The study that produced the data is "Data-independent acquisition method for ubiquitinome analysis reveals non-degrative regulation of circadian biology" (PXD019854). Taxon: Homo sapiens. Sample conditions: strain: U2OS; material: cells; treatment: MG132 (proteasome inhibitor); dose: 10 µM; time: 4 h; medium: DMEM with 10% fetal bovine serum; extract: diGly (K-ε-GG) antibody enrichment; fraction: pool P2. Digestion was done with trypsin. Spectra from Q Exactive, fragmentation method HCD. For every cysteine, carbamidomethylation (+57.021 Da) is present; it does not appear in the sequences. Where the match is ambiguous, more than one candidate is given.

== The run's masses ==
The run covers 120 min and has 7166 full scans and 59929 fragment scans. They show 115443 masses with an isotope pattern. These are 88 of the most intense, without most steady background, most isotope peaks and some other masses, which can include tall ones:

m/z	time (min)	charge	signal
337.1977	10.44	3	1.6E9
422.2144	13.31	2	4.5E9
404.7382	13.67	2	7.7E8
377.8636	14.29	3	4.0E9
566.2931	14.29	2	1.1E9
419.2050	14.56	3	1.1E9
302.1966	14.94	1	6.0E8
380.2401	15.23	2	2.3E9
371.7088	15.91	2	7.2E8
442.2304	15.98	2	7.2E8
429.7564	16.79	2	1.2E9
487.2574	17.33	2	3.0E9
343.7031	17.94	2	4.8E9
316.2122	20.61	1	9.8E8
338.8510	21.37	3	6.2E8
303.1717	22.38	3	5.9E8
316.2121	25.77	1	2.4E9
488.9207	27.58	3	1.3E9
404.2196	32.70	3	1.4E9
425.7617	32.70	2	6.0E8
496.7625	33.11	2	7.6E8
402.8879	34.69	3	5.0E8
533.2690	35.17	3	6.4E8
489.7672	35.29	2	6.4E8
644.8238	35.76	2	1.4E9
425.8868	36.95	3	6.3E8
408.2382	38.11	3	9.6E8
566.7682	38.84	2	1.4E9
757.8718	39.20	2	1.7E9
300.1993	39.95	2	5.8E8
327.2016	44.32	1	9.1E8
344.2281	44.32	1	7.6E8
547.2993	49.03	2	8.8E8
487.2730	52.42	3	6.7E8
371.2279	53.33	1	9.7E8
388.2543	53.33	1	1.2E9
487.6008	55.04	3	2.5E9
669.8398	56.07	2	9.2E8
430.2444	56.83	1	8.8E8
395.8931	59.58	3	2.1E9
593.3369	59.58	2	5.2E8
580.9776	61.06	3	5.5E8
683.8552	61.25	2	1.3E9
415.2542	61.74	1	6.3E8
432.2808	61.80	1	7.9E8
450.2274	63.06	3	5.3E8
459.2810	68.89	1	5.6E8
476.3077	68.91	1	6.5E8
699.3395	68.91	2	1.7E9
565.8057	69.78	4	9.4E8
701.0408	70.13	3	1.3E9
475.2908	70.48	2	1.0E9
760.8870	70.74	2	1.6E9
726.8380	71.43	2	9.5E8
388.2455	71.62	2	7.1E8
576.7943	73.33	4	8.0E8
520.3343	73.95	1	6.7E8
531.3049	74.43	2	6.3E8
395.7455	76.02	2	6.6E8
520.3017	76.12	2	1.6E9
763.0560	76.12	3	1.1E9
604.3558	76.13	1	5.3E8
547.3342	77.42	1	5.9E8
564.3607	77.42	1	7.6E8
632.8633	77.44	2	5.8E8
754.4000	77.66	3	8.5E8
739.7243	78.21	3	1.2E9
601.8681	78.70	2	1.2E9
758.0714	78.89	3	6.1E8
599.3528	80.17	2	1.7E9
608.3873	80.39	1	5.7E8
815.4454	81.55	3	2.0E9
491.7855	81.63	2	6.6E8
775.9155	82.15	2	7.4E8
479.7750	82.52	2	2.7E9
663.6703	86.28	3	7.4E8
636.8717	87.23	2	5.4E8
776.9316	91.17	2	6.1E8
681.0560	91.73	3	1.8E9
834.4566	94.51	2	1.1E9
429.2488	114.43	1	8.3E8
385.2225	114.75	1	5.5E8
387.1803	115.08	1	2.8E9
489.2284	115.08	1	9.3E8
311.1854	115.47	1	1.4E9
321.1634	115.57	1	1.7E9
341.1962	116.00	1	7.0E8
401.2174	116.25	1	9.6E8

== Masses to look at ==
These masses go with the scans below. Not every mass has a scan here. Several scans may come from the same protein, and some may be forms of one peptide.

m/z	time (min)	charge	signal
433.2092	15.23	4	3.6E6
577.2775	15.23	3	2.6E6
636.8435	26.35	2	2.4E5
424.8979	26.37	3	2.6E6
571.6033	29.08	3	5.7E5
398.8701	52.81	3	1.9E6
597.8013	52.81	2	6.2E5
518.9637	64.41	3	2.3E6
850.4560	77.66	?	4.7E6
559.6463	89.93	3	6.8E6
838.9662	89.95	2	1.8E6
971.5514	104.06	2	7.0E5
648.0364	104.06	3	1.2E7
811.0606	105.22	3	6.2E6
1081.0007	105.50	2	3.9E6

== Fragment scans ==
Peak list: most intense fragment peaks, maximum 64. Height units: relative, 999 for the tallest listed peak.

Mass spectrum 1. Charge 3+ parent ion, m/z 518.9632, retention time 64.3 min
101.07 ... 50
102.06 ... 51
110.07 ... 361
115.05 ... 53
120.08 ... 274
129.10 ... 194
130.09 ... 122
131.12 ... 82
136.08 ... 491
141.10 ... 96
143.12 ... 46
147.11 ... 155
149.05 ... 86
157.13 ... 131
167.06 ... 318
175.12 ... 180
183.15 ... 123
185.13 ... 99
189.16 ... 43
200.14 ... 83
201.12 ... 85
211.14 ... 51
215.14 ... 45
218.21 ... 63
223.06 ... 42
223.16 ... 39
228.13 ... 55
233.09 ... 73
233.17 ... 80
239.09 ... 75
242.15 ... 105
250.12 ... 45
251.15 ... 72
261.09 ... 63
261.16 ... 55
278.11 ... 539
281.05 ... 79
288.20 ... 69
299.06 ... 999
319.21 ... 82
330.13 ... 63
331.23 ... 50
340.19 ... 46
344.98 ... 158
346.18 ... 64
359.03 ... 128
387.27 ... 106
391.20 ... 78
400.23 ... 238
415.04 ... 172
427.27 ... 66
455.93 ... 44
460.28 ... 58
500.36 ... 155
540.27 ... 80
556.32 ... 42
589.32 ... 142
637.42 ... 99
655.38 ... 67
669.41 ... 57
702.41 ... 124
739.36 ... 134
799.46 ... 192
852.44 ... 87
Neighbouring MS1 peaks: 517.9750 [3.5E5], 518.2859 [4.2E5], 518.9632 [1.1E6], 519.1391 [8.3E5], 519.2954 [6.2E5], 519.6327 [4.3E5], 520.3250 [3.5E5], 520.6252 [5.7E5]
Interpreted peaks: 147.11 [y1 +K] | 331.23 [y3 +AI] | 460.28 [y4 +E] | 589.32 [y5 +E] | 702.41 [y6 +L] | 799.46 [y7 +P] | 400.23 [y7++] | 185.13 [b2 +LA] | 427.27 [b3 +K(gg)] | 655.38 [b5 +VE] | 129.10 [y1-H2O] | 130.09 [y1-NH3] | 157.13 [a2] | 102.06 [imm. E]
Best candidate: LAK(gg)VETPLEEAIK
Estimated probability: 0.99
Other candidates: nothing close
Protein: N-alpha-acetyltransferase 15, NatA auxiliary subunit (NAA15, Q9BXJ9)

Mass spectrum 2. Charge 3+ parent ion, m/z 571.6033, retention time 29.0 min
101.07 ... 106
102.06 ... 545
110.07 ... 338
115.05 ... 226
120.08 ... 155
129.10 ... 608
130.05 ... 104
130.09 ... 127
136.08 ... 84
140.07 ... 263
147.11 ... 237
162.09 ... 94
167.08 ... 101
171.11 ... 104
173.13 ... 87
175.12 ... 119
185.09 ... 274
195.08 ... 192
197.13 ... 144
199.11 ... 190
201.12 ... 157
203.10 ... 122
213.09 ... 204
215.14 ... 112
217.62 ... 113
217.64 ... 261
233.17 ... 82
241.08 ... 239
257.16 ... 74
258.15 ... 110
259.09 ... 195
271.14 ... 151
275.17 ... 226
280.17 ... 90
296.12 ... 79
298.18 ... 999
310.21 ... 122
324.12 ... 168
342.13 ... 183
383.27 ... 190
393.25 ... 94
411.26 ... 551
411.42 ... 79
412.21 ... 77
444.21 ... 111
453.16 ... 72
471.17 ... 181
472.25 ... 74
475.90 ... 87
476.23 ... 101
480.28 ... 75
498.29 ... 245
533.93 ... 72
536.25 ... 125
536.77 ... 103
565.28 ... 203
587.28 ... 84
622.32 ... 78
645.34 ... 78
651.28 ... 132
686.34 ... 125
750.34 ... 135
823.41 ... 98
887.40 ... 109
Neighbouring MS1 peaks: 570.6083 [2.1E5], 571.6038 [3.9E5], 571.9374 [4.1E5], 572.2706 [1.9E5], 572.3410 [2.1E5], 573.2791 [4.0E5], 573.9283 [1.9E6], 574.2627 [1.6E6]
Interpreted peaks: 147.11 [y1 +K] | 275.17 [y2 +Q] | 536.25 [y4 +M(ox)N] | 651.28 [y5 +D] | 750.34 [y6 +V] | 887.40 [y7 +H] | 444.21 [y7++] | 565.28 [y8++ +K(gg)] | 686.34 [y10++ +EI] | 213.09 [b2 +(pyro)-QT] | 342.13 [b3 +E] | 471.17 [b4 +E] | 129.10 [y1-H2O] | 130.09 [y1-NH3] | 257.16 [y2-H2O] | 258.15 [y2-NH3] | 472.25 [y4-CH4SO] | 587.28 [y5-CH4SO] | 823.41 [y7-CH4SO] | 412.21 [y7-CH4SO++] | 195.08 [b2-H2O] | 324.12 [b3-H2O] | 453.16 [b4-H2O] | 185.09 [a2] | 101.07 [imm. Q] | 102.06 [imm. E] | 110.07 [imm. H]
Best candidate: (pyro)-QTEEIK(gg)HVDM(ox)NQK
Estimated probability: 0.99
Other candidates: nothing close
Protein: Serine/threonine-protein kinase ATR (ATR, Q13535)

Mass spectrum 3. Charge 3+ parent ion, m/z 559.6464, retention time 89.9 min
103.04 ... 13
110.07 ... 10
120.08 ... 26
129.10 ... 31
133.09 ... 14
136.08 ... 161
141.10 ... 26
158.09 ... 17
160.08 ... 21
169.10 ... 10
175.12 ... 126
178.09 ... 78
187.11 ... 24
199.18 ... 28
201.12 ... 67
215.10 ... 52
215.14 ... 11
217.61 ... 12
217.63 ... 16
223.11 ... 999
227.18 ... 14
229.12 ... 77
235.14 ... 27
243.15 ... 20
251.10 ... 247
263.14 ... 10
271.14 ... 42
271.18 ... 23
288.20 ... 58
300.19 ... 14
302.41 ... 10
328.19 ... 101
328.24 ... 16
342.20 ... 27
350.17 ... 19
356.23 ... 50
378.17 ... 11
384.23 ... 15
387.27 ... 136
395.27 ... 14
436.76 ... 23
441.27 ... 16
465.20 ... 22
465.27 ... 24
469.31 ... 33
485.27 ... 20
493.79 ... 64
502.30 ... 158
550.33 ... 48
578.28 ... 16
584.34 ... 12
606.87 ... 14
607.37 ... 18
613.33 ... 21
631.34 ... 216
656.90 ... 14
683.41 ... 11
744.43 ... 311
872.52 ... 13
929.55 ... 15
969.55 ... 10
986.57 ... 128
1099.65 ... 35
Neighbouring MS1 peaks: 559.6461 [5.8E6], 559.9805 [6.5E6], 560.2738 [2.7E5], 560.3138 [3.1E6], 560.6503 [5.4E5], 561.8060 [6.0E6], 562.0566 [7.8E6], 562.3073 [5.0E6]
Interpreted peaks: 175.12 [y1 +R] | 288.20 [y2 +L] | 387.27 [y3 +V] | 502.30 [y4 +D] | 631.34 [y5 +E] | 744.43 [y6 +L] | 986.57 [y7 +K(gg)] | 493.79 [y7++] | 1099.65 [y8 +L] | 550.33 [y8++] | 606.87 [y9++ +L] | 251.10 [b2 +SY] | 350.17 [b3 +V] | 465.20 [b4 +D] | 578.28 [b5 +L] | 158.09 [y1-NH3] | 271.18 [y2-NH3] | 485.27 [y4-NH3] | 613.33 [y5-H2O] | 223.11 [a2] | 187.11 [internal-VD-CO] | 199.18 [internal-LL-CO] | 201.12 [internal-DL-CO] | 215.10 [internal-VD] | 227.18 [internal-LL] | 229.12 [internal-DL] | 235.14 [internal-YV-CO] | 263.14 [internal-YV] | 328.19 [internal-VDL] | 328.24 [internal-LK(gg)-CO] | 342.20 [internal-DLL] | 356.23 [internal-LK(gg)] | 378.17 [internal-YVD] | 441.27 [internal-VDLL] | 469.31 [internal-LLK(gg)] | 584.34 [internal-DLLK(gg)] | 136.08 [imm. Y] | 607.37 [y9++ M+1]
Best candidate: SYVDLLK(gg)LEDVLR
Estimated probability: 0.99
Other candidates: nothing close
Protein: N-alpha-acetyltransferase 15, NatA auxiliary subunit (NAA15, Q9BXJ9)

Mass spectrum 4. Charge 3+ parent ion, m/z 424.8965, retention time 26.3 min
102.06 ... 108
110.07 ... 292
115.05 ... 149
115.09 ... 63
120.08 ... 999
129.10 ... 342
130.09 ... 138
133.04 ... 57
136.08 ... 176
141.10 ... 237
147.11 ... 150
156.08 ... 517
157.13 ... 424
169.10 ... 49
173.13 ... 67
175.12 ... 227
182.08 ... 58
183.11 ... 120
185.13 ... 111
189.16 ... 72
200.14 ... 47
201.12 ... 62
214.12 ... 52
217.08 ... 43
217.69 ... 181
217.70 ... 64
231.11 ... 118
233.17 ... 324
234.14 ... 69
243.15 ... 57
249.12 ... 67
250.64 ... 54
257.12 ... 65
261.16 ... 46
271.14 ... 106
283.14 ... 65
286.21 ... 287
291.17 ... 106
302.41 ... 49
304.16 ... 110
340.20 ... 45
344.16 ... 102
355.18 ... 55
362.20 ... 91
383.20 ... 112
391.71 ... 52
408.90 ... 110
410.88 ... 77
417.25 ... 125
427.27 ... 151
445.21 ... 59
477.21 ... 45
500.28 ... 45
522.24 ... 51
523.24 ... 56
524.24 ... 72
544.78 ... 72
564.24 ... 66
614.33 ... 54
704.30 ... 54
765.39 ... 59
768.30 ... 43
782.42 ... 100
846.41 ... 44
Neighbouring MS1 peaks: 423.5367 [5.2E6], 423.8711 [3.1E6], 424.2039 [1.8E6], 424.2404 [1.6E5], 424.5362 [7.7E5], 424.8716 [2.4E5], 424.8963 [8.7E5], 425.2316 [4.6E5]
Interpreted peaks: 175.12 [y1 +R] | 304.16 [y2 +E] | 417.25 [y3 +L] | 846.41 [y7] | 544.78 [y8++ +K(gg)] | 185.13 [b2 +AL] | 427.27 [b3 +K(gg)] | 500.28 [y4-CH4SO] | 614.33 [y5-CH4SO] | 782.42 [y7-CH4SO] | 157.13 [a2] | 102.06 [imm. E]
Best candidate: ALK(gg)PANM(ox)LER
Estimated probability: 0.99
Other candidates: nothing close
Protein: N-alpha-acetyltransferase 15, NatA auxiliary subunit (NAA15, Q9BXJ9)

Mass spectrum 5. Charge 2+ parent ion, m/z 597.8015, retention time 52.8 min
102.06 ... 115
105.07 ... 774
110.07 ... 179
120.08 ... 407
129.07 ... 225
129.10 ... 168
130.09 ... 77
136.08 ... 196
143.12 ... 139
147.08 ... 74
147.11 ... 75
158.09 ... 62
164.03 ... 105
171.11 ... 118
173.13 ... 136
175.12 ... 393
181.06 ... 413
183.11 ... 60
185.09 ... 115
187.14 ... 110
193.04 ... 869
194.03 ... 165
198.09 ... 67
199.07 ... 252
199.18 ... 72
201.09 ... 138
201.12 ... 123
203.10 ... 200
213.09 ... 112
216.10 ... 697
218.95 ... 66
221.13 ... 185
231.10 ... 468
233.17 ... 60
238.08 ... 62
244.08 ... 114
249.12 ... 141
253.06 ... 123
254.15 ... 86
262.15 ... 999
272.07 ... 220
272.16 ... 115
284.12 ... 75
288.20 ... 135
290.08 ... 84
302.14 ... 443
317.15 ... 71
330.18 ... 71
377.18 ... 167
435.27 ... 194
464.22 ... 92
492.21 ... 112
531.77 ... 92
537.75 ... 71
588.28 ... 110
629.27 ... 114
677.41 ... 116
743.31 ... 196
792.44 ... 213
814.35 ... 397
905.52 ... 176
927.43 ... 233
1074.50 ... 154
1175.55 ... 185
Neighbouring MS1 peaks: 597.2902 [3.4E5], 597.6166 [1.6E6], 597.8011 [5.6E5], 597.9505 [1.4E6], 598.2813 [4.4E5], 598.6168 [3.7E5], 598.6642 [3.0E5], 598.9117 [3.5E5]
Interpreted peaks: 175.12 [y1 +R] | 288.20 [y2 +L] | 435.27 [y3 +F] | 677.41 [y4 +K(gg)] | 792.44 [y5 +D] | 905.52 [y6 +L] | 290.08 [b2 +EC] | 158.09 [y1-NH3] | 272.07 [b2-H2O] | 743.31 [b5-NH3] | 102.06 [a1] | 120.08 [imm. F]
Best candidate: ECLDK(gg)FLR
Estimated probability: 0.95
Other candidates: nothing close
Protein: N-alpha-acetyltransferase 15, NatA auxiliary subunit (NAA15, Q9BXJ9)
Another precursor seems to contribute: SQTEAVTFLANHDDSR, 3+, precursor 597.62. Ions: 216.10 [b2] | 262.15 [y2] | 317.15 [b3] | 377.18 [y3] | 492.21 [y4] | 629.27 [y5] | 814.35 [y7] | 927.43 [y8] | 1074.50 [y9] | 1175.55 [y10]

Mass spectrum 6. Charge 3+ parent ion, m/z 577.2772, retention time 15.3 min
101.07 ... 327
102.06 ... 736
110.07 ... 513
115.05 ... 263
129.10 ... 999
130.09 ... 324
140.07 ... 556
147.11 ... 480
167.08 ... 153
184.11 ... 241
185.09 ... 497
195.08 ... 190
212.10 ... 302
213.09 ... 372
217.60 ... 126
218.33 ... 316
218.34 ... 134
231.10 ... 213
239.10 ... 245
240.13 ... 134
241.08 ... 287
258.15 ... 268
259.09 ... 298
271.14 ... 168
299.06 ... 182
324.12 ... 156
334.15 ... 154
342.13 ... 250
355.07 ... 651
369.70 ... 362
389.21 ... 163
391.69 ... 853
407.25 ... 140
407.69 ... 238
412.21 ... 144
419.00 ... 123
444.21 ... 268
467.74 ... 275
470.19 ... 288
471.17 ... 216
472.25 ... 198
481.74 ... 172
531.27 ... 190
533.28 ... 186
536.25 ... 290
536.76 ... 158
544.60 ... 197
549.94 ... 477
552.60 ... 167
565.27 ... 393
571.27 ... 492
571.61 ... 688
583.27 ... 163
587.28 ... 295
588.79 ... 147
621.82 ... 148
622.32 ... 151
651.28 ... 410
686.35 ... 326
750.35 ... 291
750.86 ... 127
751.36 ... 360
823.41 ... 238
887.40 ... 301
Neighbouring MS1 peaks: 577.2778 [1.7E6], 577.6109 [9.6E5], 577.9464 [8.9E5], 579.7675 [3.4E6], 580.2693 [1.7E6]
Relative to scan 2, the neutral mass is about 17.02 Da heavier. The peaks in common include that scan's y1, y4, y5, y6, y7, y7++, y8++ and y10++.
Interpreted peaks: 147.11 [y1 +K] | 389.21 [y3 +NQ] | 536.25 [y4 +M(ox)] | 651.28 [y5 +D] | 750.35 [y6 +V] | 887.40 [y7 +H] | 444.21 [y7++] | 565.27 [y8++ +K(gg)] | 621.82 [y9++ +I] | 686.35 [y10++ +E] | 750.86 [y11++ +E] | 129.10 [y1-H2O] | 130.09 [y1-NH3] | 258.15 [y2-NH3] | 472.25 [y4-CH4SO] | 587.28 [y5-CH4SO] | 823.41 [y7-CH4SO] | 412.21 [y7-CH4SO++] | 533.28 [y8-CH4SO++] | 212.10 [b2-H2O] | 213.09 [b2-NH3] | 342.13 [b3-NH3] | 470.19 [b4-H2O] | 471.17 [b4-NH3] | 583.27 [b5-H2O] | 481.74 [b7-H2O++] | 531.27 [b8-H2O++] | 588.79 [b9-H2O++] | 101.07 [a1] | 571.27 [prec-H2O+++] | 571.61 [prec-NH3+++] | 231.10 [internal-TE] | 241.08 [internal-EE-H2O] | 259.09 [internal-EE] | 102.06 [imm. E] | 110.07 [imm. H] | 622.32 [y9++ M+1]
Best candidate: QTEEIK(gg)HVDM(ox)NQK
Estimated probability: 0.99
Other candidates: nothing close
Protein: Serine/threonine-protein kinase ATR (ATR, Q13535)

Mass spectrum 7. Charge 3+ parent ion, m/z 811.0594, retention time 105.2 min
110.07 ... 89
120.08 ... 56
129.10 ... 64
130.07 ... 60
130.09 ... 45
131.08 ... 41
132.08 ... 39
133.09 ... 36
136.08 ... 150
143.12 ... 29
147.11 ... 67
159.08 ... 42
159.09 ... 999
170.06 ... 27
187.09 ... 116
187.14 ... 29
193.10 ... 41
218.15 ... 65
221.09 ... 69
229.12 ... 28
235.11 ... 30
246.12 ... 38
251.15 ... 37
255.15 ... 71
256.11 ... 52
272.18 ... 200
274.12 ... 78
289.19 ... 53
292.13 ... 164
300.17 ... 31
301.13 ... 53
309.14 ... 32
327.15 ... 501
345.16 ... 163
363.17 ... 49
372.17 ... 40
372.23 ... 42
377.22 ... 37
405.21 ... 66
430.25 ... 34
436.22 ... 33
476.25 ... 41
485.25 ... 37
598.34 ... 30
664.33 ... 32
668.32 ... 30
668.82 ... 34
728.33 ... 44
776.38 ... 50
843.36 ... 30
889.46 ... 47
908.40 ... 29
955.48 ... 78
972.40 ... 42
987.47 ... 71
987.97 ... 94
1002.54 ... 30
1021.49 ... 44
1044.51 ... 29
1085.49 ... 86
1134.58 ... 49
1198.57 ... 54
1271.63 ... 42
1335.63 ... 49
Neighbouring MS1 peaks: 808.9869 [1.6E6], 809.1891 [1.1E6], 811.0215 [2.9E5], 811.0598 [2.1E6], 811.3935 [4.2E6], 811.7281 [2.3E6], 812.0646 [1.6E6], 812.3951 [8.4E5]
Interpreted peaks: 147.11 [y1 +K] | 218.15 [y2 +A] | 289.19 [y3 +A] | 436.22 [y4 +M(ox)] | 728.33 [y6 +YE] | 843.36 [y7 +D] | 972.40 [y8 +E] | 1085.49 [y9 +L] | 1198.57 [y10 +L] | 1335.63 [y11 +H] | 668.32 [y11++] | 987.47 [y17++] | 159.08 [b2 +AS] | 345.16 [b3 +W] | 129.10 [y1-H2O] | 130.09 [y1-NH3] | 372.23 [y4-CH4SO] | 664.33 [y6-CH4SO] | 908.40 [y8-CH4SO] | 1021.49 [y9-CH4SO] | 1134.58 [y10-CH4SO] | 1271.63 [y11-CH4SO] | 955.48 [y17-CH4SO++] | 327.15 [b3-H2O] | 131.08 [a2] | 193.10 [internal-GY-CO] | 221.09 [internal-GY] | 235.11 [internal-YA] | 246.12 [internal-SW-CO] | 251.15 [internal-HL] | 256.11 [internal-SW-H2O] | 272.18 [internal-WI-CO] | 274.12 [internal-SW] | 292.13 [internal-GYA] | 300.17 [internal-WI] | 301.13 [internal-YH] | 372.17 [internal-AYH] | 405.21 [internal-IGYA] | 485.25 [internal-IAYH] | 110.07 [imm. H] | 136.08 [imm. Y] | 159.09 [imm. W] | 668.82 [y11++ M+1] | 987.97 [y17++ M+1]
Best candidate: ASWIGYAIAYHLLEDYEM(ox)AAK
Estimated probability: 0.99
Other candidates: nothing close
Protein: N-alpha-acetyltransferase 15, NatA auxiliary subunit (NAA15, Q9BXJ9)

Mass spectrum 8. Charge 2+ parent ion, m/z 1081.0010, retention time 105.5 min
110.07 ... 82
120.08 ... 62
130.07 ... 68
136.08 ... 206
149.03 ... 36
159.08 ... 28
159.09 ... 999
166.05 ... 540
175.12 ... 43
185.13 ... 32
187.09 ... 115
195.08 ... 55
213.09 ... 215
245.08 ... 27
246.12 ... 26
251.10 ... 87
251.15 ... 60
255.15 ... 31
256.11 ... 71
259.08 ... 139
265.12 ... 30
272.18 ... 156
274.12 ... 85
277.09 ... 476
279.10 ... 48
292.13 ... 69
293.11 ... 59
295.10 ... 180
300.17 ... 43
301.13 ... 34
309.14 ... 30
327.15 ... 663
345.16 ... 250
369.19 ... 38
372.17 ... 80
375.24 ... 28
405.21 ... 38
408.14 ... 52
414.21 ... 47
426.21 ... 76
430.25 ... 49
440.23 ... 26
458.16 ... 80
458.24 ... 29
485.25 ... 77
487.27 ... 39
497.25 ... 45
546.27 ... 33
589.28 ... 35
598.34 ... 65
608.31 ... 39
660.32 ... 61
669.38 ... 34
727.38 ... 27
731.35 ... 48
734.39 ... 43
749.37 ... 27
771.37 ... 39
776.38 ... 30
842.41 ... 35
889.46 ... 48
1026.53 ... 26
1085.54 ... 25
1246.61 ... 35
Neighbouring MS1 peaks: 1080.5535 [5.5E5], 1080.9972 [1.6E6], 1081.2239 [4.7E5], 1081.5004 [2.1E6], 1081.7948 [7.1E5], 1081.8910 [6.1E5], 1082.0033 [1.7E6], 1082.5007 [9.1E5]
Compared with scan 7, this peptide measures about 270.17 Da lighter. Recurring here: that scan's b2 and b3. Moved by the same mass: that scan's y4 to 166.05 (y1 here), y6 to 458.16 (y3 here).
Interpreted peaks: 166.05 [y1 +M(ox)] | 295.10 [y2 +E] | 458.16 [y3 +Y] | 159.08 [b2 +AS] | 345.16 [b3 +W] | 458.24 [b4 +I] | 749.37 [b7 +GYA] | 277.09 [y2-H2O] | 327.15 [b3-H2O] | 440.23 [b4-H2O] | 497.25 [b5-H2O] | 660.32 [b6-H2O] | 731.35 [b7-H2O] | 608.31 [b11-H2O++] | 430.25 [a4] | 185.13 [internal-AI] | 245.08 [internal-ED] | 246.12 [internal-SW-CO] | 251.10 [internal-DY-CO] | 251.15 [internal-HL] | 256.11 [internal-SW-H2O] | 265.12 [internal-YE-CO] | 272.18 [internal-WI-CO] | 274.12 [internal-SW] | 279.10 [internal-DY] | 292.13 [internal-GYA] | 293.11 [internal-YE] | 300.17 [internal-WI] | 301.13 [internal-YH] | 372.17 [internal-AYH] | 405.21 [internal-IGYA] | 408.14 [internal-EDY] | 414.21 [internal-YHL] | 485.25 [internal-IAYH] | 110.07 [imm. H] | 136.08 [imm. Y] | 159.09 [imm. W]
Best candidate: ASWIGYAIAYHLLEDYEM(ox)
Estimated probability: 0.80
Other candidates: something unlisted [0.20]
Protein: N-alpha-acetyltransferase 15, NatA auxiliary subunit (NAA15, Q9BXJ9), if the peptide is right

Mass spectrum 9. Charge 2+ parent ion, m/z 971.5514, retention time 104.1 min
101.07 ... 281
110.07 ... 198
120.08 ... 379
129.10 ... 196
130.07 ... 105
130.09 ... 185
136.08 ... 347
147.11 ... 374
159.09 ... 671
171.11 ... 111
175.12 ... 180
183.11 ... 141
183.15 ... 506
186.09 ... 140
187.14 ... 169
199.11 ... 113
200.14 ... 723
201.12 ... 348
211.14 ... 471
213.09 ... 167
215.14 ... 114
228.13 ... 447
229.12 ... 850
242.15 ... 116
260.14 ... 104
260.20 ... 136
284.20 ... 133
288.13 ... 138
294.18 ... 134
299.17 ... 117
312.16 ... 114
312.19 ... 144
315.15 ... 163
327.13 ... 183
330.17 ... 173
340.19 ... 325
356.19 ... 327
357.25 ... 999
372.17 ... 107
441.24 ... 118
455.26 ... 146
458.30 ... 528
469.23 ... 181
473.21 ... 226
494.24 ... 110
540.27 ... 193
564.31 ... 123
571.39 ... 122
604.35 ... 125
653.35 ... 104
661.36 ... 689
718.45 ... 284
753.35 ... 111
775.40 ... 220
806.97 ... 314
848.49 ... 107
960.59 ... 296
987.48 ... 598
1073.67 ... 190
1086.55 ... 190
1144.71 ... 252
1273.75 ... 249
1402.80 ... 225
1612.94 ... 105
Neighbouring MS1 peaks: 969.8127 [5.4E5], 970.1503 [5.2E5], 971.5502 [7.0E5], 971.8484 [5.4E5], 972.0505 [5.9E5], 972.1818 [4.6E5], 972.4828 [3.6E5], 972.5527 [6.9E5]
Interpreted peaks: 147.11 [y1 +K] | 260.20 [y2 +L] | 357.25 [y3 +P] | 458.30 [y4 +T] | 571.39 [y5 +L] | 718.45 [y6 +F] | 960.59 [y7 +K(gg)] | 1073.67 [y8 +I] | 1144.71 [y9 +A] | 1273.75 [y10 +E] | 1402.80 [y11 +E] | 1612.94 [y13 +PL] | 806.97 [y13++] | 229.12 [b2 +VE] | 330.17 [b3 +T] | 129.10 [y1-H2O] | 130.09 [y1-NH3] | 848.49 [y14-H2O++] | 312.16 [b3-H2O] | 201.12 [a2] | 294.18 [internal-TPL-H2O] | 312.19 [internal-TPL] | 340.19 [internal-PLE] | 441.24 [internal-ETPL] | 469.23 [internal-PLEE] | 540.27 [internal-PLEEA] | 604.35 [internal-K(gg)FLT] | 653.35 [internal-PLEEAI] | 120.08 [imm. F]
Best candidate: VETPLEEAIK(gg)FLTPLK
Estimated probability: 0.99
Other candidates: nothing close
Protein: N-alpha-acetyltransferase 15, NatA auxiliary subunit (NAA15, Q9BXJ9)

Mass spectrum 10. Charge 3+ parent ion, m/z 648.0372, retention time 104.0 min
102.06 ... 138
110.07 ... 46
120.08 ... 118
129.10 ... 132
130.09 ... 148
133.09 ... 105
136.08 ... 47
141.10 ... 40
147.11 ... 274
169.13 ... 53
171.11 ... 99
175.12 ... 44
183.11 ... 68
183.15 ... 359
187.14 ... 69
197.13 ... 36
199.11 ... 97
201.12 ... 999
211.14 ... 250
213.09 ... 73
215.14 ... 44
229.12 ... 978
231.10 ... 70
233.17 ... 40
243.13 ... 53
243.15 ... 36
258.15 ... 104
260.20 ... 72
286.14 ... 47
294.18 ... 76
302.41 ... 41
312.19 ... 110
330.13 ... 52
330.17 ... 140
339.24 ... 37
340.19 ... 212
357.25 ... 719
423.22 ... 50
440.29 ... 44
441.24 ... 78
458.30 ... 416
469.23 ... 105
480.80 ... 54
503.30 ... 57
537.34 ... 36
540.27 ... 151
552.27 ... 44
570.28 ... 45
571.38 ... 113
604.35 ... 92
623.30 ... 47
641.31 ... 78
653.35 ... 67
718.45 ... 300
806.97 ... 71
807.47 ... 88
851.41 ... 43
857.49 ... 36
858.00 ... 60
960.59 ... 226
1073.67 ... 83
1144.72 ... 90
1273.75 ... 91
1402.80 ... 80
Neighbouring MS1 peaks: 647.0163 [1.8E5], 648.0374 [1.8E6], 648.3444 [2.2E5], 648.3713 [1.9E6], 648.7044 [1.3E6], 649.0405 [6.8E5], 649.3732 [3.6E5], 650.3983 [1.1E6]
The same neutral mass as scan 9, at another charge and at about the same time. Recurring here: scan 9's y5, y6, y7, y8, y9, y10, y11 and y13++.
Interpreted peaks: 147.11 [y1 +K] | 260.20 [y2 +L] | 357.25 [y3 +P] | 458.30 [y4 +T] | 571.38 [y5 +L] | 718.45 [y6 +F] | 960.59 [y7 +K(gg)] | 480.80 [y7++] | 1073.67 [y8 +I] | 537.34 [y8++] | 1144.72 [y9 +A] | 1273.75 [y10 +E] | 1402.80 [y11 +E] | 806.97 [y13++ +PL] | 857.49 [y14++ +T] | 229.12 [b2 +VE] | 330.17 [b3 +T] | 129.10 [y1-H2O] | 130.09 [y1-NH3] | 339.24 [y3-H2O] | 440.29 [y4-H2O] | 851.41 [b8-H2O] | 201.12 [a2] | 171.11 [internal-TP-CO] | 183.15 [internal-PL-CO] | 187.14 [internal-LT-CO] | 197.13 [internal-LT-H2O] | 199.11 [internal-TP] | 211.14 [internal-PL] | 213.09 [internal-ET-H2O] | 215.14 [internal-LT] | 231.10 [internal-ET] | 243.13 [internal-LE] | 294.18 [internal-TPL-H2O] | 312.19 [internal-TPL] | 330.13 [internal-EEA] | 340.19 [internal-PLE] | 441.24 [internal-ETPL] | 469.23 [internal-PLEE] | 503.30 [internal-IK(gg)F] | 540.27 [internal-PLEEA] | 604.35 [internal-K(gg)FLT] | 653.35 [internal-PLEEAI] | 102.06 [imm. E] | 120.08 [imm. F] | 807.47 [y13++ M+1] | 858.00 [y14++ M+1]
Best candidate: VETPLEEAIK(gg)FLTPLK
Estimated probability: 0.99
Other candidates: nothing close
Protein: N-alpha-acetyltransferase 15, NatA auxiliary subunit (NAA15, Q9BXJ9)

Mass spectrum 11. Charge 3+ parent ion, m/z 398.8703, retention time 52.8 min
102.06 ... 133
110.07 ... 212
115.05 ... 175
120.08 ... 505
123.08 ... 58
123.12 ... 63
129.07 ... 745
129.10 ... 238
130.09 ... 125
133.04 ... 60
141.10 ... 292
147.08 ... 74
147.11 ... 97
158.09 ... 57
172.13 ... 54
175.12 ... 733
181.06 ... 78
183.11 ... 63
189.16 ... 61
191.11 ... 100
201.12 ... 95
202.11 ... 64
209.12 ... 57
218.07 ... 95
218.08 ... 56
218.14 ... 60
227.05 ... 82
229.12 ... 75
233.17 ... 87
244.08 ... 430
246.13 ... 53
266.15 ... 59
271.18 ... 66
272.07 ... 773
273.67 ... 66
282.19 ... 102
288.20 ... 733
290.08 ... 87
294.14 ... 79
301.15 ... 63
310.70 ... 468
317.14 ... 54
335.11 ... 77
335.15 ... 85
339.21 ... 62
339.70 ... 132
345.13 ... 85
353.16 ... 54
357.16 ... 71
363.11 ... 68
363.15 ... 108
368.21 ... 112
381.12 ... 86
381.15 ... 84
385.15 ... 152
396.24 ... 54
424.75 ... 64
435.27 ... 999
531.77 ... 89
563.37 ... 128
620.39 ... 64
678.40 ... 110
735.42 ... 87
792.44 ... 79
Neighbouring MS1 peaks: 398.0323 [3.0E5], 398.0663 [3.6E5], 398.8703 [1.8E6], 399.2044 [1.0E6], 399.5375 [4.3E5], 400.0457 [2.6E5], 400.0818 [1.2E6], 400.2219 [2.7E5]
The same neutral mass as scan 5, in a different charge state and at about the same time. Recurring here: that scan's b2, y1, y2, y3 and y5.
Interpreted peaks: 175.12 [y1 +R] | 288.20 [y2 +L] | 435.27 [y3 +F] | 218.14 [y3++] | 339.21 [y4++ +K(gg)] | 792.44 [y5 +D] | 290.08 [b2 +EC] | 158.09 [y1-NH3] | 271.18 [y2-NH3] | 272.07 [b2-H2O] | 385.15 [b3-H2O] | 102.06 [a1] | 201.12 [internal-LD-CO] | 229.12 [internal-LD] | 120.08 [imm. F] | 133.04 [imm. C(cam)]
Best candidate: ECLDK(gg)FLR
Estimated probability: 0.95
Other candidates: nothing close
Protein: N-alpha-acetyltransferase 15, NatA auxiliary subunit (NAA15, Q9BXJ9)

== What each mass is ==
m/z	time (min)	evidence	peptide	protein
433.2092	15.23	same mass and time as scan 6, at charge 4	QTEEIK(gg)HVDM(ox)NQK	ATR
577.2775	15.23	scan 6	QTEEIK(gg)HVDM(ox)NQK	ATR
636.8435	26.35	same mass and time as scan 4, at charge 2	ALK(gg)PANM(ox)LER	NAA15
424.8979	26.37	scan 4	ALK(gg)PANM(ox)LER	NAA15
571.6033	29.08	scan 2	(pyro)-QTEEIK(gg)HVDM(ox)NQK	ATR
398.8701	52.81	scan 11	ECLDK(gg)FLR	NAA15
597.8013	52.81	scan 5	ECLDK(gg)FLR	NAA15
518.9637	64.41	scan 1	LAK(gg)VETPLEEAIK	NAA15
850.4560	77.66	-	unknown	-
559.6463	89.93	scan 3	SYVDLLK(gg)LEDVLR	NAA15
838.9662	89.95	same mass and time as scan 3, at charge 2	SYVDLLK(gg)LEDVLR	NAA15
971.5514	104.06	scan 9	VETPLEEAIK(gg)FLTPLK	NAA15
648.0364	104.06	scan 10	VETPLEEAIK(gg)FLTPLK	NAA15
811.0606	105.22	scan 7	ASWIGYAIAYHLLEDYEM(ox)AAK	NAA15
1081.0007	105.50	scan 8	ASWIGYAIAYHLLEDYEM(ox) (uncertain)	NAA15, if the peptide is right

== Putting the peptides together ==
- Scans 1, 3, 4, 5, 7, 9, 10 and 11: 6 peptides of N-alpha-acetyltransferase 15, NatA auxiliary subunit (NAA15, Q9BXJ9). These scans cover residues 149-169, 267-276, 308-315, 537-549 and 647-665 of its 866 residues. Scan 8 may belong here too.